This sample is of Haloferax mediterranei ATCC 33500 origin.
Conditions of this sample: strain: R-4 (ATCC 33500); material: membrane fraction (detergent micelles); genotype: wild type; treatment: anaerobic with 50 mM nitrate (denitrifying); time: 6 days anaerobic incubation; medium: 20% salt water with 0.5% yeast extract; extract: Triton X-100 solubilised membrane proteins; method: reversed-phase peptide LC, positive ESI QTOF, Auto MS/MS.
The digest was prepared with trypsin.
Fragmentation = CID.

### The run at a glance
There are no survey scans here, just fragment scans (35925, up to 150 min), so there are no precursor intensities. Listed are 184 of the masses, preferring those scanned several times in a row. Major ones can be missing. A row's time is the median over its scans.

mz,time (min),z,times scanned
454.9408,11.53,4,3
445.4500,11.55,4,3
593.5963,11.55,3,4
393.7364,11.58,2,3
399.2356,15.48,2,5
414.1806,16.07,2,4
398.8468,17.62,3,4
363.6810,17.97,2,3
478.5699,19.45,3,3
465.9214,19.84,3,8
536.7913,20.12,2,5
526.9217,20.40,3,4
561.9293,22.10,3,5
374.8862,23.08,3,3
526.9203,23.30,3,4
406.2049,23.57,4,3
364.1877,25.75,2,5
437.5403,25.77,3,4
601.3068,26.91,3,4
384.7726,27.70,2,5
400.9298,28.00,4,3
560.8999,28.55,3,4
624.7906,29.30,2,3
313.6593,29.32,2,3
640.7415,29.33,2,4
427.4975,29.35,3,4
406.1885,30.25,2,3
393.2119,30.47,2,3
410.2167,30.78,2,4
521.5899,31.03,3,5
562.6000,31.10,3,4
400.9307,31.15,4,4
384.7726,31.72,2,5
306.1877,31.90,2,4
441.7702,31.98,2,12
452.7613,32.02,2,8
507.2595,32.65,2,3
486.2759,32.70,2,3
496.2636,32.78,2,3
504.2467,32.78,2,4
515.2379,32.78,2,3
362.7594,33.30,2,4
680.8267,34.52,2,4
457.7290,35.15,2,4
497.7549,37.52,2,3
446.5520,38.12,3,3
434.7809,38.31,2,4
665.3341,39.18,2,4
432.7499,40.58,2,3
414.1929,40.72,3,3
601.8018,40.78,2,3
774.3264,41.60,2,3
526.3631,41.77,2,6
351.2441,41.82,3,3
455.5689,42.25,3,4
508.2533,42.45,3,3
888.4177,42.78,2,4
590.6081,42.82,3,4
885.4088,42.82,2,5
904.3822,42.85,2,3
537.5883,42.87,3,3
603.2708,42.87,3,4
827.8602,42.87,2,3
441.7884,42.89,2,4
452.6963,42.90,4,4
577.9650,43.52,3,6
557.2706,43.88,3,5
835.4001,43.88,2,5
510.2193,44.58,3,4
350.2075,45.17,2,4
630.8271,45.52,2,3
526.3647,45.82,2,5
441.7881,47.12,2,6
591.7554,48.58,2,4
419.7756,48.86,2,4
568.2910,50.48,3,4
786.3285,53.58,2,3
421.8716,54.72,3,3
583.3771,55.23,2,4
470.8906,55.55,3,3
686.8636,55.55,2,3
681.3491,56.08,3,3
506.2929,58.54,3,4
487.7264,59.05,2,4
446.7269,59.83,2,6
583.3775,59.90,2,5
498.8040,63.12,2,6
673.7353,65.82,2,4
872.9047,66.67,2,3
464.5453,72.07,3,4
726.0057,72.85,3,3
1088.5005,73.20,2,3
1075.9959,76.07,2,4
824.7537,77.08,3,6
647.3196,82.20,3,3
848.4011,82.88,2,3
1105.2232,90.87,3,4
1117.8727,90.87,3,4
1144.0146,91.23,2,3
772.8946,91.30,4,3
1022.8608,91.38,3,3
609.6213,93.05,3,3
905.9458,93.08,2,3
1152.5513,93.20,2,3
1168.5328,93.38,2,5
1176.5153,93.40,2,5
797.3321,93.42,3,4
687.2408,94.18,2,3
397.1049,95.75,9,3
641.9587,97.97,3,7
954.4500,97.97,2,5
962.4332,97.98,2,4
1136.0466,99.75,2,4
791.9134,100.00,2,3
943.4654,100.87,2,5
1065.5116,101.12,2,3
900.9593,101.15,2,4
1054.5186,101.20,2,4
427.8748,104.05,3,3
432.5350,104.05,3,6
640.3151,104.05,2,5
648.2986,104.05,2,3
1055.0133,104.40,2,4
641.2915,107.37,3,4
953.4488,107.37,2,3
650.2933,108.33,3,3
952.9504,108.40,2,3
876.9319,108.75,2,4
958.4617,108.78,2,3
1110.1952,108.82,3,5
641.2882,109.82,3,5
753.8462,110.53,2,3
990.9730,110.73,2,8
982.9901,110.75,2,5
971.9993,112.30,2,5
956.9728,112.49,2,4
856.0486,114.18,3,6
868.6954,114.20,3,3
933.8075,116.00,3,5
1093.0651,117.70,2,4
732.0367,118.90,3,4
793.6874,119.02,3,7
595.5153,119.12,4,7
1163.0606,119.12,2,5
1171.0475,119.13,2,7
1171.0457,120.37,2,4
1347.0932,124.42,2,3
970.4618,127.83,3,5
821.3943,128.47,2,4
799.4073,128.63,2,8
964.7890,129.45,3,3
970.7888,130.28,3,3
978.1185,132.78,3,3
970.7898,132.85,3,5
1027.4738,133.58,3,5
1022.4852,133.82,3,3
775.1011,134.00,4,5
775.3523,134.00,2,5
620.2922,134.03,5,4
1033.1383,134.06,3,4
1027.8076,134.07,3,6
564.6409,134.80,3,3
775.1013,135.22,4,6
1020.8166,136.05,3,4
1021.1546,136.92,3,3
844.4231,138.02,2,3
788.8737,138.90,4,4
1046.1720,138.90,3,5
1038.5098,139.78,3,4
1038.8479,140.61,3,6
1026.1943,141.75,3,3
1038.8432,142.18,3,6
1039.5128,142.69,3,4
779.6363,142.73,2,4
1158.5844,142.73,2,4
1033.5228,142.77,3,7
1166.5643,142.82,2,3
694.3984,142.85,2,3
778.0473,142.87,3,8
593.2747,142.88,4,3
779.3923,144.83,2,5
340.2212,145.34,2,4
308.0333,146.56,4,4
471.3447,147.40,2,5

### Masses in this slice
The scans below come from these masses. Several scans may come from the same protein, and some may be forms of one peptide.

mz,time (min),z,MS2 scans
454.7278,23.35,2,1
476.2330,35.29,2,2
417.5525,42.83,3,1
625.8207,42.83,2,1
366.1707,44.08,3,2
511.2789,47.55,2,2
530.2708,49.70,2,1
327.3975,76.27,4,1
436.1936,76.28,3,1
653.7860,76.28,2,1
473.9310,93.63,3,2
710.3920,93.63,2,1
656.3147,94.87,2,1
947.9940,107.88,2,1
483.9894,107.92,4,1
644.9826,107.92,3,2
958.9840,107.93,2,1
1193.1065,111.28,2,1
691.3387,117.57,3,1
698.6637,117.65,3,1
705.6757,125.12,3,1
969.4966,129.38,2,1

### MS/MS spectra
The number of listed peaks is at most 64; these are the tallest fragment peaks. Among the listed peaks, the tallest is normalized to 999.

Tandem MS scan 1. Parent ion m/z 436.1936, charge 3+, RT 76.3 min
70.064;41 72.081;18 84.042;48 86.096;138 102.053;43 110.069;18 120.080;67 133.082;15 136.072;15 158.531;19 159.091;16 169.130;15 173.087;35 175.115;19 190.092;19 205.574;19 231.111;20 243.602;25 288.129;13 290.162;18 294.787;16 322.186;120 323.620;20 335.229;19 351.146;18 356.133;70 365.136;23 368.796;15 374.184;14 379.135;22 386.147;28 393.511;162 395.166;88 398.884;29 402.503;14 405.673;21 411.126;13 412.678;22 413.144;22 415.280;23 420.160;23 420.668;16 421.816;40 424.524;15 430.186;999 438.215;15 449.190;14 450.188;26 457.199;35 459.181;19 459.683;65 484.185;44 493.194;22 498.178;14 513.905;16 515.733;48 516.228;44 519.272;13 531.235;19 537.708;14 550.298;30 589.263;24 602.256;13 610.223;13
Peaks accounted for:
86.096  L/I immonium
102.053  a1
120.080  F immonium
322.186  y2
430.186  prec-H2O+++
450.188  y7-H2O++
459.181  y7++
515.733  y8++
550.298  y4
589.263  y9++
610.223  b5-H2O
Suggested sequence: EFLEAEIDFR + a calcium ion in place of two protons (+37.947 Da) (site open)
ID confidence: 0.25
From: A-type ATP synthase subunit C (atpC, I3R1C9), if the peptide is right

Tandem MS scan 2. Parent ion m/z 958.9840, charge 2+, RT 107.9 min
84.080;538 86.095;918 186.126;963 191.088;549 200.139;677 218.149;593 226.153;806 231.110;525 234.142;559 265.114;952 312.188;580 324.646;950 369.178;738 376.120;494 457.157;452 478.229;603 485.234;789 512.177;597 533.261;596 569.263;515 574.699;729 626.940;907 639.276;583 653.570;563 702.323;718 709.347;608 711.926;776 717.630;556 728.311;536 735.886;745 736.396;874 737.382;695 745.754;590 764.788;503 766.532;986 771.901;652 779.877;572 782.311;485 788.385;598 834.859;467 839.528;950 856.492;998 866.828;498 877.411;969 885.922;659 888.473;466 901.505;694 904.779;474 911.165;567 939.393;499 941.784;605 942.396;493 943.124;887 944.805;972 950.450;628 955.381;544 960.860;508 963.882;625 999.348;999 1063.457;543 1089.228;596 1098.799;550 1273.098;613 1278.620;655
Peaks accounted for:
84.080  K-NH3 immonium
86.095  L/I immonium
200.139  y2-H2O
218.149  y2
533.261  y5
639.276  b5
901.505  y9
Suggested sequence: AFYEQLLEGLVVGEEAK and a sodium ion in place of a proton (+21.982 Da), position not fixed by the fragments
ID confidence: 0.35
From: A-type ATP synthase subunit C (atpC, I3R1C9), if the peptide is right

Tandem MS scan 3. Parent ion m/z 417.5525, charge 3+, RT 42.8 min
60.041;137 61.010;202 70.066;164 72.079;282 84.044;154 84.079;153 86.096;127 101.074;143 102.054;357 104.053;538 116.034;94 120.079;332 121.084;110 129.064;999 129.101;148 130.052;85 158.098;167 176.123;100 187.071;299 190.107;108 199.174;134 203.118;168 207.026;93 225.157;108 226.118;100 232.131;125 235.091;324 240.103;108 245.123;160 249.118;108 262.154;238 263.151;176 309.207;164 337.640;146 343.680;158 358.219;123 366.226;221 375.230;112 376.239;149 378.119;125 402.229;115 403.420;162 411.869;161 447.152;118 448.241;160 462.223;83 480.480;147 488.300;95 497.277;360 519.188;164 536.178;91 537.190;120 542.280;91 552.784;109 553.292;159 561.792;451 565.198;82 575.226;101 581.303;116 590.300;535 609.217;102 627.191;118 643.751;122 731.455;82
Peaks accounted for:
84.044  E-H2O immonium
86.096  L/I immonium
102.054  E immonium
120.079  F immonium
129.064  b2
245.123  y2-NH3
262.154  y2
366.226  y6++
375.230  y3
411.869  prec-NH3+++
497.277  y8++
552.784  y9-H2O++
561.792  y9++
581.303  y10-H2O++
590.300  y10++
731.455  y6
Suggested sequence: AGEFDDKLISR
ID confidence: 0.99
From: A-type ATP synthase subunit C (atpC, I3R1C9)

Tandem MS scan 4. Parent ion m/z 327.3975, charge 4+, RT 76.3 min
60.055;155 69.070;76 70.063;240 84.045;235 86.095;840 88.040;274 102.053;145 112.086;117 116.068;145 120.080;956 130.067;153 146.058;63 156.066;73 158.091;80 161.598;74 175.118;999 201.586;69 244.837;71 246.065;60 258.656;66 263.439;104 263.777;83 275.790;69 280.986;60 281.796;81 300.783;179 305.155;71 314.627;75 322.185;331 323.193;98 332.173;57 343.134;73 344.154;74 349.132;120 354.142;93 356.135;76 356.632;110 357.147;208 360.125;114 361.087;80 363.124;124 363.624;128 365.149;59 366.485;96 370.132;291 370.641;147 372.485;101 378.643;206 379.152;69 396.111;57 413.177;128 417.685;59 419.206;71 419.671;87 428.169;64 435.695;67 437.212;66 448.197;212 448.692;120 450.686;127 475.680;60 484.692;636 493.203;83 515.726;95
Peaks accounted for: nothing assigned
Suggested sequence: no reliable match

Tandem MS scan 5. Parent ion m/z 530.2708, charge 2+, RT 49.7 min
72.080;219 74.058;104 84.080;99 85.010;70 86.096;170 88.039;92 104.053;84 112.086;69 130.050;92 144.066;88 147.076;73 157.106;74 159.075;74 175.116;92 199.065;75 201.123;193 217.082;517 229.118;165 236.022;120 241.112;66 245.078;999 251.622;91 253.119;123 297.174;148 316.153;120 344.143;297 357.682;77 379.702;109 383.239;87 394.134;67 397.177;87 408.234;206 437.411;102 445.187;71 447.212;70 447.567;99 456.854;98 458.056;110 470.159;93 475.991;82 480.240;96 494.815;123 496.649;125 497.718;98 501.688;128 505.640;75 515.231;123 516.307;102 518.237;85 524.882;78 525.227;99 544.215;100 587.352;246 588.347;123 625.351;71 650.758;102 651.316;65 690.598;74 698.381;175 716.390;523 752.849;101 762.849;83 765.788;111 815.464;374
Peaks accounted for:
72.080  V immonium
86.096  L/I immonium
88.039  a1
112.086  R-NH3 immonium
157.106  y1-H2O
175.116  y1
201.123  EV-CO internal
217.082  a2
229.118  EV internal
245.078  b2
316.153  a3
344.143  b3
408.234  y7++
516.307  y4
544.215  b5
587.352  y5
698.381  y6-H2O
716.390  y6
815.464  y7
Suggested sequence: N[Deamidated]EVEADLIR
ID confidence: 0.98
From: A-type ATP synthase subunit C (atpC, I3R1C9)

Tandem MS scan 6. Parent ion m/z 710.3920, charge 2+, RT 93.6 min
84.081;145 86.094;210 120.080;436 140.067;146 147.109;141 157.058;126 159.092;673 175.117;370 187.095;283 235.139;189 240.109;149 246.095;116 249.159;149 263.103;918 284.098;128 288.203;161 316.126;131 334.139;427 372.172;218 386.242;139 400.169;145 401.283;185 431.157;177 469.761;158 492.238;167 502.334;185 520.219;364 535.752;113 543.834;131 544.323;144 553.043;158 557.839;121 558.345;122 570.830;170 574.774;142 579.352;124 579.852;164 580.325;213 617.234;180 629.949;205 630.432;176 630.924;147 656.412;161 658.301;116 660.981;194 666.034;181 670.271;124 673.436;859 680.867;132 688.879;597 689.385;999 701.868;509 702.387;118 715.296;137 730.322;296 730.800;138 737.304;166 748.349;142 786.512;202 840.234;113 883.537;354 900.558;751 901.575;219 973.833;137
Peaks accounted for:
86.094  L/I immonium
120.080  F immonium
159.092  W immonium
175.117  y1
263.103  b2
288.203  y2
316.126  b3-H2O
334.139  b3
386.242  IK[Carbamyl]T internal
401.283  y3
502.334  y4
520.219  b4
543.834  y8++
570.830  y9-NH3++
579.352  y9++
579.852  y9++ iso1
617.234  b5-NH3
656.412  y5-NH3
673.436  y5
701.868  prec-NH3++
730.322  b6-NH3
786.512  y6
883.537  y7-NH3
900.558  y7
Suggested sequence: FDAWNIK[Carbamyl]TIIR
ID confidence: 0.90
From: A-type ATP synthase subunit C (atpC, I3R1C9)

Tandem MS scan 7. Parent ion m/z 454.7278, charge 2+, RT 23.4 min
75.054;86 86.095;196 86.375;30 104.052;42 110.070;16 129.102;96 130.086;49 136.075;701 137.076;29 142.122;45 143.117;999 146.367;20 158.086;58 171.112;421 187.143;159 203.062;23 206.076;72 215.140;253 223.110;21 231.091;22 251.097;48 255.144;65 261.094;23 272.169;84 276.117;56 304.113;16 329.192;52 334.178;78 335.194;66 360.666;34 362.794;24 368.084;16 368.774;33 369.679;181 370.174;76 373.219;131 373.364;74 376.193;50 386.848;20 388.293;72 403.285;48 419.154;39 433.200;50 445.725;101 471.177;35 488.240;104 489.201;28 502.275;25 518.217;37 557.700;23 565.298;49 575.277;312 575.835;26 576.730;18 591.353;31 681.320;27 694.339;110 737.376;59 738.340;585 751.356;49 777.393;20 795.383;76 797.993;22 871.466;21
Peaks accounted for:
86.095  L/I immonium
136.075  Y immonium
137.076  Y immonium iso1
143.117  a2
171.112  b2
255.144  y2-NH3
272.169  y2
304.113  SDT internal
334.178  b3
360.666  y6-H2O++
369.679  y6++
373.219  y3
445.725  prec-H2O++
488.240  y4
518.217  b5-H2O
575.277  y5
738.340  y6
Suggested sequence: GIYSDTPR
ID confidence: 0.98
From: A-type ATP synthase subunit C (atpC, I3R1C9)

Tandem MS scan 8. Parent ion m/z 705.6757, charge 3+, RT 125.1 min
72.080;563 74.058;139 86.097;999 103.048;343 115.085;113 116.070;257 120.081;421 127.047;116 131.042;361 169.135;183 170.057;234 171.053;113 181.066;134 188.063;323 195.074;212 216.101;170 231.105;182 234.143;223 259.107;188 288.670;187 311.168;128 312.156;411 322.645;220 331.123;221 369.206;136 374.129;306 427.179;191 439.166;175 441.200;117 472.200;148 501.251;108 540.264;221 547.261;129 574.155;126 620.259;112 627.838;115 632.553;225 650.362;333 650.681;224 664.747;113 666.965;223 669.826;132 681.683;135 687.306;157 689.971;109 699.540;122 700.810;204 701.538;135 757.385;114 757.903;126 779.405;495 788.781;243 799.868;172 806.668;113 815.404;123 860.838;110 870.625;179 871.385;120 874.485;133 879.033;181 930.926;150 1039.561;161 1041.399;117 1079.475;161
Peaks accounted for:
72.080  V immonium
86.097  L/I immonium
120.081  F immonium
170.057  b2-H2O
188.063  b2
231.105  a3
259.107  b3
312.156  DPV internal
374.129  b4
427.179  DPVD internal
441.200  DLDP internal
650.362  y6
757.385  y13++
779.405  y7
874.485  y8-H2O
1039.561  y9
Suggested sequence: [Carbamyl]-SGADLDPVDYFIEGGTLFR
ID confidence: 0.40
From: A-type ATP synthase subunit C (atpC, I3R1C9), if the peptide is right

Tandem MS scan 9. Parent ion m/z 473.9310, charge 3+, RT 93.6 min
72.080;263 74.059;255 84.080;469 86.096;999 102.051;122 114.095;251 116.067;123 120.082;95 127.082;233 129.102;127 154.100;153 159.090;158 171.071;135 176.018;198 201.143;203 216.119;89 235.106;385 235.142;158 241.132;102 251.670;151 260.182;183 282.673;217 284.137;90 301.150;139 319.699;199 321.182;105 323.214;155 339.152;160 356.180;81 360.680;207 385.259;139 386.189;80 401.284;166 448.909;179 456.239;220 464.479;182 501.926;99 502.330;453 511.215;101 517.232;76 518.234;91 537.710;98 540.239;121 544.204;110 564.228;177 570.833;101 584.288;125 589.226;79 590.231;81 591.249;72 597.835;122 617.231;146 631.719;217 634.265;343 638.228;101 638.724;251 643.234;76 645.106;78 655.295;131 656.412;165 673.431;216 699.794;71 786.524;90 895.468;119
Peaks accounted for:
74.059  T immonium
86.096  L/I immonium
120.082  F immonium
159.090  W immonium
235.106  a2
251.670  y4++
401.284  y3
502.330  y4
570.833  y9-NH3++
617.231  b5-NH3
634.265  b5
656.412  y5-NH3
673.431  y5
786.524  y6
Suggested sequence: FDAWNIK[Carbamyl]TIIR
ID confidence: 0.40
From: A-type ATP synthase subunit C (atpC, I3R1C9), if the peptide is right

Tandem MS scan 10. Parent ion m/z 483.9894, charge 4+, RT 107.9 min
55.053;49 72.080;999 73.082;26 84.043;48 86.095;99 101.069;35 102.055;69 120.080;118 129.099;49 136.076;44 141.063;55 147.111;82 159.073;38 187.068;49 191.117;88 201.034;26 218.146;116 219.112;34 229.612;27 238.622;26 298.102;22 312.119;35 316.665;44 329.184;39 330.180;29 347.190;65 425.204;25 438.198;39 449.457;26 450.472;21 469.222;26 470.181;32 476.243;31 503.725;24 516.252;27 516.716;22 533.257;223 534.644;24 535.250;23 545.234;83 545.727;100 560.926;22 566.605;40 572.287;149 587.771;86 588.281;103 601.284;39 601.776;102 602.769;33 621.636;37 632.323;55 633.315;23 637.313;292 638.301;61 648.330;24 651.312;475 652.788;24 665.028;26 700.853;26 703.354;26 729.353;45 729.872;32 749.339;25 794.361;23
Peaks accounted for:
72.080  V immonium
84.043  E-H2O immonium
86.095  L/I immonium
101.069  Q immonium
102.055  E immonium
120.080  F immonium
136.076  Y immonium
147.111  y1
191.117  a2
218.146  y2
219.112  b2
229.612  y4-H2O++
238.622  y4++
316.665  y6++
329.184  y3-H2O
347.190  y3
476.243  y4
533.257  y5
632.323  y6
Suggested sequence: AFYEQLLEGLVVGEEAK and a calcium ion in place of two protons (+37.947 Da), position not fixed by the fragments
ID confidence: 0.40
From: A-type ATP synthase subunit C (atpC, I3R1C9), if the peptide is right

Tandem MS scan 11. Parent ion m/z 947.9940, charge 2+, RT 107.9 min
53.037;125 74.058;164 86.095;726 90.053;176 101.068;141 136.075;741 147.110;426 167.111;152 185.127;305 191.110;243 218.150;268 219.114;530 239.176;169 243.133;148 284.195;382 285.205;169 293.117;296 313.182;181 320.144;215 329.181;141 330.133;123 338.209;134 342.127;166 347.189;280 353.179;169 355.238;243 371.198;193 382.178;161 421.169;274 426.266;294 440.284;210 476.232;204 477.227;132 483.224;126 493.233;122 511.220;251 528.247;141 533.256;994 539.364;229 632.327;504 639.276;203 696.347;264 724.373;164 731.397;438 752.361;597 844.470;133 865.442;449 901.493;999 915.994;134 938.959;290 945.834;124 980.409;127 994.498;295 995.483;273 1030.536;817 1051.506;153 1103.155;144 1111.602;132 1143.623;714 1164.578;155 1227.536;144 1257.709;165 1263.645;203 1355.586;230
Peaks accounted for:
86.095  L/I immonium
136.075  Y immonium
147.110  y1
218.150  y2
219.114  b2
243.133  LE internal
329.181  y3-H2O
347.189  y3
382.178  b3
421.169  YEQ internal
476.232  y4
483.224  a4
511.220  b4
533.256  y5
632.327  y6
639.276  b5
731.397  y7
752.361  b6
844.470  y8
865.442  b7
901.493  y9
994.498  b8
1030.536  y10
1051.506  b9
1143.623  y11
1164.578  b10
1263.645  b11
Suggested sequence: AFYEQLLEGLVVGEEAK
ID confidence: 0.99
From: A-type ATP synthase subunit C (atpC, I3R1C9)

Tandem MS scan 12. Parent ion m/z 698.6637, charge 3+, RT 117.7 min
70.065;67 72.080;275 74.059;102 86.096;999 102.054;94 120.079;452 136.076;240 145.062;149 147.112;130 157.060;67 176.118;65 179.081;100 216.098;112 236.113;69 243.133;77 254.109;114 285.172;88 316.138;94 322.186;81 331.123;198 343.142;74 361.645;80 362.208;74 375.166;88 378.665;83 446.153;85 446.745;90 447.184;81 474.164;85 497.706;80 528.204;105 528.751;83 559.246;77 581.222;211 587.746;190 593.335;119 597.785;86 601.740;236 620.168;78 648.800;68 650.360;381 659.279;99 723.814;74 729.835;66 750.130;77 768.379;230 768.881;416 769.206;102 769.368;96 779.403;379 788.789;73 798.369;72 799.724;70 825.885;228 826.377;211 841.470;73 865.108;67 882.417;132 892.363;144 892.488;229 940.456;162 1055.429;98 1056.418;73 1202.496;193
Peaks accounted for:
70.065  P immonium
72.080  V immonium
74.059  T immonium
86.096  L/I immonium
102.054  E immonium
120.079  F immonium
136.076  Y immonium
145.062  b2
216.098  b3
243.133  IE internal
322.186  y2
331.123  b4
362.208  TLF internal
446.745  y8++
581.222  b6
593.335  y5
650.360  y6
779.403  y7
825.885  y14++
882.417  y15++
892.363  b9
892.488  y8
1055.429  b10
1202.496  b11
Suggested sequence: SGADLDPVDYFIEGGTLFR, carrying a sodium ion in place of a proton (+21.982 Da) at an undetermined site
ID confidence: 0.90
From: A-type ATP synthase subunit C (atpC, I3R1C9)

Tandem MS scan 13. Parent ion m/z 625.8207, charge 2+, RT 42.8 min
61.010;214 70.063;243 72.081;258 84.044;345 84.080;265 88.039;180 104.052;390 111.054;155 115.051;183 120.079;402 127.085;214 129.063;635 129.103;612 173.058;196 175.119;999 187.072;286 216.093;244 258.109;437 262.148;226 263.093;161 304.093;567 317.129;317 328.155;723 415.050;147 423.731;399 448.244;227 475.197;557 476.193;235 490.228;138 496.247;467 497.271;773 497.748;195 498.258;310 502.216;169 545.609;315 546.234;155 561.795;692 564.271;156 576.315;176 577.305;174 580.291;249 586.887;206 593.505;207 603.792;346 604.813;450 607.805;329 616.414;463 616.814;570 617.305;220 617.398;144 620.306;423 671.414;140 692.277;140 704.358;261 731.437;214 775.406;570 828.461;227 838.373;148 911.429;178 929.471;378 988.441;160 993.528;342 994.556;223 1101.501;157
The same neutral mass as scan 3, at another charge and at about the same time. Recurring here: scan 3's b2, y2, y8++ and y9++.
Peaks accounted for:
84.044  E-H2O immonium
84.080  K-NH3 immonium
88.039  D immonium
111.054  b2-H2O
120.079  F immonium
129.063  b2
175.119  y1
258.109  b3
262.148  y2
423.731  y7++
497.271  y8++
561.795  y9++
616.414  y5
616.814  prec-H2O++
617.305  prec-NH3++
731.437  y6
828.461  y7-H2O
993.528  y8
Suggested sequence: AGEFDDKLISR
ID confidence: 0.99
From: A-type ATP synthase subunit C (atpC, I3R1C9)

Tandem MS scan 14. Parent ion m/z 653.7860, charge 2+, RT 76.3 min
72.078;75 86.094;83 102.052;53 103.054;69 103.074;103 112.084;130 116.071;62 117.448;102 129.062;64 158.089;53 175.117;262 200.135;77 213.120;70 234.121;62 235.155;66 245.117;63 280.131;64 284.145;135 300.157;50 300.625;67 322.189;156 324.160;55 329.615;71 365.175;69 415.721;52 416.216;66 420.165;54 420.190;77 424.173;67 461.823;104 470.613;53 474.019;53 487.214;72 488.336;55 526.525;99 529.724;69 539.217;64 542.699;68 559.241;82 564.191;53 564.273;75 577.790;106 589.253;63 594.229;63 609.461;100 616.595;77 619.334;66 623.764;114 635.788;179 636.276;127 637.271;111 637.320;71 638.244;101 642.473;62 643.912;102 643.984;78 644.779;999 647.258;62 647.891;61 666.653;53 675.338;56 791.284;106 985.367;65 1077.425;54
Peaks accounted for: nothing assigned
Suggested sequence: not identified

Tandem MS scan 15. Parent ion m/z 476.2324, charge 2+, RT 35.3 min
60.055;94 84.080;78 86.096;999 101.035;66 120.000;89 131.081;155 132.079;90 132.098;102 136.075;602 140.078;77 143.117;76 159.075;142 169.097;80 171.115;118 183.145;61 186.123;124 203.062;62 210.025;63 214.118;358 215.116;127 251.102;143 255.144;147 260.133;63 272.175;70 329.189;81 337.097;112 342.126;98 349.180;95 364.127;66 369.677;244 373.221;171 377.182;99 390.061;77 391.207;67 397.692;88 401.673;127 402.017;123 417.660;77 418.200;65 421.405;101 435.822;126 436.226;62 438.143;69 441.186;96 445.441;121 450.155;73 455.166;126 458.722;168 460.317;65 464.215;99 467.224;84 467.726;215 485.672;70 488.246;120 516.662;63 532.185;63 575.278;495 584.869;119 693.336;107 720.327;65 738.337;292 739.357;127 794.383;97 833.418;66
Relative to scan 7, the neutral mass is about 43.01 Da heavier. Shared peaks include that scan's y2, y3, y4, y5, y6 and y6++. Moved by the same mass: scan 7's b2 to 214.118, b3 to 377.182.
Peaks accounted for:
86.096  L/I immonium
101.035  b1
136.075  Y immonium
186.123  a2
214.118  b2
251.102  YS internal
255.144  y2-NH3
272.175  y2
369.677  y6++
373.221  y3
377.182  b3
464.215  b4
467.224  prec-H2O++
467.726  prec-NH3++
488.246  y4
575.278  y5
720.327  y6-H2O
738.337  y6
833.418  y7-H2O
Suggested sequence: [Carbamyl]-GIYSDTPR
ID confidence: 0.85
From: A-type ATP synthase subunit C (atpC, I3R1C9)

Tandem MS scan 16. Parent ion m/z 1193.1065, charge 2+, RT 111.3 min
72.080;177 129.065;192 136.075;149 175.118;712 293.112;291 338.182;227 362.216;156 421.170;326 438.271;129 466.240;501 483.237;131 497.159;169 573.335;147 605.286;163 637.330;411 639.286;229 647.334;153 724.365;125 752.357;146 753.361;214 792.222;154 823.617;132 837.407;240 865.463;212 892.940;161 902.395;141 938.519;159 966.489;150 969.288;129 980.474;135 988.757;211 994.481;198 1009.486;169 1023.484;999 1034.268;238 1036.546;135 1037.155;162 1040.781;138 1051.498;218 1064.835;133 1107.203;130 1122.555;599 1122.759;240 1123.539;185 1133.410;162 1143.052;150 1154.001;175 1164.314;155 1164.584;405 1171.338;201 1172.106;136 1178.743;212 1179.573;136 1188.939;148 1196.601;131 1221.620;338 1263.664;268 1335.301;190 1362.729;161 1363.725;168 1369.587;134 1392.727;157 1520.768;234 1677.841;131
Against scan 11, this peptide measures about 490.22 Da heavier. Shared peaks include that scan's b5, b6, b8, b9, b10 and b11. Shifted by that mass: scan 11's y1 to 637.330 (y4 here), y3 to 837.407 (y6 here), y5 to 1023.484 (y8 here), y6 to 1122.555 (y9 here), y7 to 1221.620 (y10 here).
Peaks accounted for:
72.080  V immonium
136.075  Y immonium
175.118  y1
293.112  YE internal
338.182  y2
421.170  YEQ internal
466.240  y3
637.330  y4
639.286  b5
724.365  a6
752.357  b6
837.407  y6
865.463  y15-NH3++
966.489  a8
994.481  b8
1023.484  y8
1051.498  b9
1122.555  y9
1164.584  b10
1221.620  y10
1263.664  b11
1362.729  b12
1363.725  b12 iso1
1520.768  y13
1677.841  b15
Suggested sequence: AFYEQLLEGLVVGEEAK[Carbamyl]QYR
ID confidence: 0.85
From: A-type ATP synthase subunit C (atpC, I3R1C9)

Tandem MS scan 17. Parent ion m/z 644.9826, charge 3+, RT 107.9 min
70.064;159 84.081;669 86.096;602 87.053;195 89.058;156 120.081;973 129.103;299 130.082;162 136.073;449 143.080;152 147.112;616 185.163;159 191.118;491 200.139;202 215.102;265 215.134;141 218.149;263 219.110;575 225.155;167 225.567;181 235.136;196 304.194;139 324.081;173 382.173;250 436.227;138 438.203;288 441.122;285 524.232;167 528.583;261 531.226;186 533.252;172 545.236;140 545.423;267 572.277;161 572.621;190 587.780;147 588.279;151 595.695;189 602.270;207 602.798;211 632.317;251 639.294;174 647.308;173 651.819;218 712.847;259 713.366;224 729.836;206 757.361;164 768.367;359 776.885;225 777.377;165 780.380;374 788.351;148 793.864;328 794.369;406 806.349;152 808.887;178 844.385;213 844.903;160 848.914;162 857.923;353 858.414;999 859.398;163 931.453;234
Peaks accounted for:
84.081  K-NH3 immonium
86.096  L/I immonium
120.081  F immonium
136.073  Y immonium
147.112  y1
191.118  a2
200.139  y2-H2O
218.149  y2
219.110  b2
382.173  b3
533.252  y5
572.277  y15+++
632.317  y6
639.294  prec-NH3+++
713.366  y7-H2O
848.914  y15-H2O++
857.923  y15++
931.453  y16++
Suggested sequence: AFYEQLLEGLVVGEEAK, carrying a calcium ion in place of two protons (+37.947 Da) at an undetermined site
ID confidence: 0.40
From: A-type ATP synthase subunit C (atpC, I3R1C9), if the peptide is right

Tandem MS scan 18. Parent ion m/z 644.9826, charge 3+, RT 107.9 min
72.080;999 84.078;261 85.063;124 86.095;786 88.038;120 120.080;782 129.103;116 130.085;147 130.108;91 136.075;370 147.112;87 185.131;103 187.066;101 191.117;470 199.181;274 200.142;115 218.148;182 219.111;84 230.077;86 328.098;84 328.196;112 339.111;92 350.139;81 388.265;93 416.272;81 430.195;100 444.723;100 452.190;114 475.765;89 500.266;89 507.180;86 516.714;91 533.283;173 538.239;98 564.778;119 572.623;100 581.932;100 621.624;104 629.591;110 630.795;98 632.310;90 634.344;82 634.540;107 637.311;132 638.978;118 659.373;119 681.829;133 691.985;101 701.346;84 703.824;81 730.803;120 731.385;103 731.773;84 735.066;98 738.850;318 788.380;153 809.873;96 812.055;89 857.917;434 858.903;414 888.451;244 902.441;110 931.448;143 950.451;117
Peaks accounted for: nothing assigned
Suggested sequence: no confident match

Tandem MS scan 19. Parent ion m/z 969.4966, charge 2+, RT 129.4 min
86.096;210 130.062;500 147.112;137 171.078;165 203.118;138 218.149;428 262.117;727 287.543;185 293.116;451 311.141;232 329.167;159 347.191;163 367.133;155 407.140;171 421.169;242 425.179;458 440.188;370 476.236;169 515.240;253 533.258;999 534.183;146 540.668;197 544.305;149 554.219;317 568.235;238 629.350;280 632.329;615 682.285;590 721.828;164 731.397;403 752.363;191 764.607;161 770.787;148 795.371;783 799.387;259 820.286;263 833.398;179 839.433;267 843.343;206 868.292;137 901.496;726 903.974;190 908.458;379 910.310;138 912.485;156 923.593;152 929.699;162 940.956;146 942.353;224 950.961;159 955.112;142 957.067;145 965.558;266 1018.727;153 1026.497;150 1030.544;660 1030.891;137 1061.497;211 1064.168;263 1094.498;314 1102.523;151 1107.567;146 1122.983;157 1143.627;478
Against scan 11, the neutral mass is about 43.01 Da heavier. The peaks in common include scan 11's y3, y4, y5, y6, y7, y9, y10 and y11. Moved by the same mass: that scan's b2 to 262.117, b3 to 425.179, b4 to 554.219, b5 to 682.285, b6 to 795.371.
Peaks accounted for:
86.096  L/I immonium
147.112  y1
218.149  y2
262.117  b2
293.116  YE internal
311.141  FY internal
347.191  y3
425.179  b3
476.236  y4
515.240  y5-H2O
533.258  y5
554.219  b4
632.329  y6
682.285  b5
731.397  y7
795.371  b6
901.496  y9
903.974  y16-NH3++
908.458  b7
912.485  y16++
1030.544  y10
1094.498  b9
1143.627  y11
Suggested sequence: [Carbamyl]-AFYEQLLEGLVVGEEAK
ID confidence: 0.90
From: A-type ATP synthase subunit C (atpC, I3R1C9)

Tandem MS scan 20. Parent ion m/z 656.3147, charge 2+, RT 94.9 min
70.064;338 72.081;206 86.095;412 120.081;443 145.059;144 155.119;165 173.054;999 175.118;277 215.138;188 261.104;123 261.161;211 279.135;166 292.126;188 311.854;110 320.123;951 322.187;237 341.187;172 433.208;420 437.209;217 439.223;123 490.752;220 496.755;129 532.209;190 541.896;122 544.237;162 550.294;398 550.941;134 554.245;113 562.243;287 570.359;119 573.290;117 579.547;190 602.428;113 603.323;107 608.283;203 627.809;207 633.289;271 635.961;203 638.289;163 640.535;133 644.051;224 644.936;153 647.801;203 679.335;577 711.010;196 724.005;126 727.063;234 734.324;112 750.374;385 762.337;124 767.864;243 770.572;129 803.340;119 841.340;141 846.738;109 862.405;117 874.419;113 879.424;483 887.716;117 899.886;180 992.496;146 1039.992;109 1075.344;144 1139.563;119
Peaks accounted for:
86.095  L/I immonium
120.081  F immonium
145.059  a1
173.054  b1
175.118  y1
261.161  FL internal
292.126  a2
320.123  b2
322.187  y2
433.208  b3
437.209  y3
496.755  y8++
544.237  b4-H2O
550.294  y4
562.243  b4
633.289  b5
647.801  prec-NH3++
679.335  y5
750.374  y6
762.337  b6
862.405  y7-NH3
879.424  y7
992.496  y8
1139.563  y9
Suggested sequence: [Carbamyl]-EFLEAEIDFR
ID confidence: 0.90
From: A-type ATP synthase subunit C (atpC, I3R1C9)

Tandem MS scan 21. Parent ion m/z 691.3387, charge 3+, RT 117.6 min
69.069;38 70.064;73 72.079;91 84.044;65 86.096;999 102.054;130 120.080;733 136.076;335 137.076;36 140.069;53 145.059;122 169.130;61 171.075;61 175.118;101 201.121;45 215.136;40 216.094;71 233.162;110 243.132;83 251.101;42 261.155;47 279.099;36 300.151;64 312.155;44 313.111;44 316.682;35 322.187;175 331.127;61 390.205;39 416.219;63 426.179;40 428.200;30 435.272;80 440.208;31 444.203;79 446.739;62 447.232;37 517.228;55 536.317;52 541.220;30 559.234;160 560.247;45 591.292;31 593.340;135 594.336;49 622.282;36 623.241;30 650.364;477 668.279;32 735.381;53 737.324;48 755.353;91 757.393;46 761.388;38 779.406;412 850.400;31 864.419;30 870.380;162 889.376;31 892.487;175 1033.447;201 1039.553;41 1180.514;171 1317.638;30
Relative to scan 12, the neutral mass is about 21.97 Da lighter. The peaks in common include scan 12's b2, b3, b4, y2, y5, y6, y7 and y8. Moved by the same mass: scan 12's b6 to 559.234, b9 to 870.380, b10 to 1033.447, b11 to 1180.514.
Peaks accounted for:
70.064  P immonium
72.079  V immonium
84.044  E-H2O immonium
86.096  L/I immonium
102.054  E immonium
120.080  F immonium
136.076  Y immonium
145.059  b2
175.118  y1
216.094  b3
243.132  IE internal
251.101  DY-CO internal
279.099  DY internal
312.155  DPV internal
313.111  b4-H2O
316.682  y6-H2O++
322.187  y2
331.127  b4
390.205  y7++
435.272  y3
444.203  b5
536.317  y4
541.220  b6-H2O
559.234  b6
593.340  y5
622.282  PVDYF internal
650.364  y6
755.353  b8
757.393  y13++
761.388  y7-H2O
779.406  y7
870.380  b9
892.487  y8
1033.447  b10
1039.553  y9
1180.514  b11
1317.638  y11
Suggested sequence: SGADLDPVDYFIEGGTLFR
ID confidence: 0.99
From: A-type ATP synthase subunit C (atpC, I3R1C9)

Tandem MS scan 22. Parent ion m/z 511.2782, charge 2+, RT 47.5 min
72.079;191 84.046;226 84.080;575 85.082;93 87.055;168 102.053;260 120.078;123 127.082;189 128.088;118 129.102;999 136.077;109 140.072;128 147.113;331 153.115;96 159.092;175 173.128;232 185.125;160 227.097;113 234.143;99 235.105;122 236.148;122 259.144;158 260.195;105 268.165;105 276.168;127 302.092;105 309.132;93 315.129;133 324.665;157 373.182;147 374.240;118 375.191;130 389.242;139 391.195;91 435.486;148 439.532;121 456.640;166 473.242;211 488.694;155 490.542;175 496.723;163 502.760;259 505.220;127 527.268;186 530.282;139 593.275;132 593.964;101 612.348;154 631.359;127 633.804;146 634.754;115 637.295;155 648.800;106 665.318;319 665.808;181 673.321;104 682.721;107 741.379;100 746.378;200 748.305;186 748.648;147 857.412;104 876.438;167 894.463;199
Peaks accounted for:
84.080  K-NH3 immonium
85.082  K-NH3 immonium iso1
87.055  N immonium
129.102  y1-H2O
147.113  y1
159.092  W immonium
259.144  b2-NH3
260.195  y2
276.168  b2
324.665  b5++
373.182  b3-H2O
374.240  y3
391.195  b3
502.760  prec-NH3++
631.359  y5
746.378  y6
876.438  y7-NH3
Suggested sequence: KFDAWNIK
ID confidence: 0.95
From: A-type ATP synthase subunit C (atpC, I3R1C9)

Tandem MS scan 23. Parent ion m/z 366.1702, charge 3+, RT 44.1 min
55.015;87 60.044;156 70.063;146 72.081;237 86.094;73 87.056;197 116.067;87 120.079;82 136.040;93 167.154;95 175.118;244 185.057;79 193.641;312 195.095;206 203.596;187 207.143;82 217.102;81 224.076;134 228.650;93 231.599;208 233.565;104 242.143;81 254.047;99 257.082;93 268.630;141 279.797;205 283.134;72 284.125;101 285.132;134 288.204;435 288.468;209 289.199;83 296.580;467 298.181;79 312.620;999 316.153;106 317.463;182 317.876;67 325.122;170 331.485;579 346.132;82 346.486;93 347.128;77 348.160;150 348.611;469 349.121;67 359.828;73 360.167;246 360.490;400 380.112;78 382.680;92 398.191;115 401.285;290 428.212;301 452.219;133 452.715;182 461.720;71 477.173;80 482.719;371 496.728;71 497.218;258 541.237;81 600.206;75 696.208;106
Peaks accounted for: nothing assigned
Suggested sequence: unidentified

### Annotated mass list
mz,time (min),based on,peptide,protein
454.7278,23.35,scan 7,GIYSDTPR,atpC
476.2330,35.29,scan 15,[Carbamyl]-GIYSDTPR,atpC
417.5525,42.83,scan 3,AGEFDDKLISR,atpC
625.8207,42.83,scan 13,AGEFDDKLISR,atpC
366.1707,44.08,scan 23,no label,-
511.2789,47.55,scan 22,KFDAWNIK,atpC
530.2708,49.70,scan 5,N[Deamidated]EVEADLIR,atpC
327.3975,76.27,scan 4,no label,-
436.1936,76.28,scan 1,"EFLEAEIDFR and a calcium ion in place of two protons (+37.947 Da), position not fixed by the fragments (only a guess)","atpC, if the peptide is right"
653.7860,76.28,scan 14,no label,-
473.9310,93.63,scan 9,FDAWNIK[Carbamyl]TIIR (only a guess),"atpC, if the peptide is right"
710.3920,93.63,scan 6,FDAWNIK[Carbamyl]TIIR,atpC
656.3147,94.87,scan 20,[Carbamyl]-EFLEAEIDFR,atpC
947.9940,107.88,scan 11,AFYEQLLEGLVVGEEAK,atpC
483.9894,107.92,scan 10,"AFYEQLLEGLVVGEEAK, carrying a calcium ion in place of two protons (+37.947 Da) at an undetermined site (only a guess)","atpC, if the peptide is right"
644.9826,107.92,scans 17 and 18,"AFYEQLLEGLVVGEEAK and a calcium ion in place of two protons (+37.947 Da), position not fixed by the fragments (only a guess)","atpC, if the peptide is right"
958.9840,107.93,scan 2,"AFYEQLLEGLVVGEEAK plus a sodium ion in place of a proton (+21.982 Da), site not determined (only a guess)","atpC, if the peptide is right"
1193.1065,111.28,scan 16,AFYEQLLEGLVVGEEAK[Carbamyl]QYR,atpC
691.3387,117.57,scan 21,SGADLDPVDYFIEGGTLFR,atpC
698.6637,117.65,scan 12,SGADLDPVDYFIEGGTLFR + a sodium ion in place of a proton (+21.982 Da) (site open),atpC
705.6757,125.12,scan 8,[Carbamyl]-SGADLDPVDYFIEGGTLFR (only a guess),"atpC, if the peptide is right"
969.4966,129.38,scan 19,[Carbamyl]-AFYEQLLEGLVVGEEAK,atpC

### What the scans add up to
- Scans 3, 5, 6, 7, 11, 12, 13, 15, 16, 19, 20, 21 and 22: 9 peptides of A-type ATP synthase subunit C (atpC, I3R1C9). These scans cover residues 99-138, 184-213 and 224-242 of its 348 residues. Scans 1, 2, 8, 9, 10 and 17 may belong here too.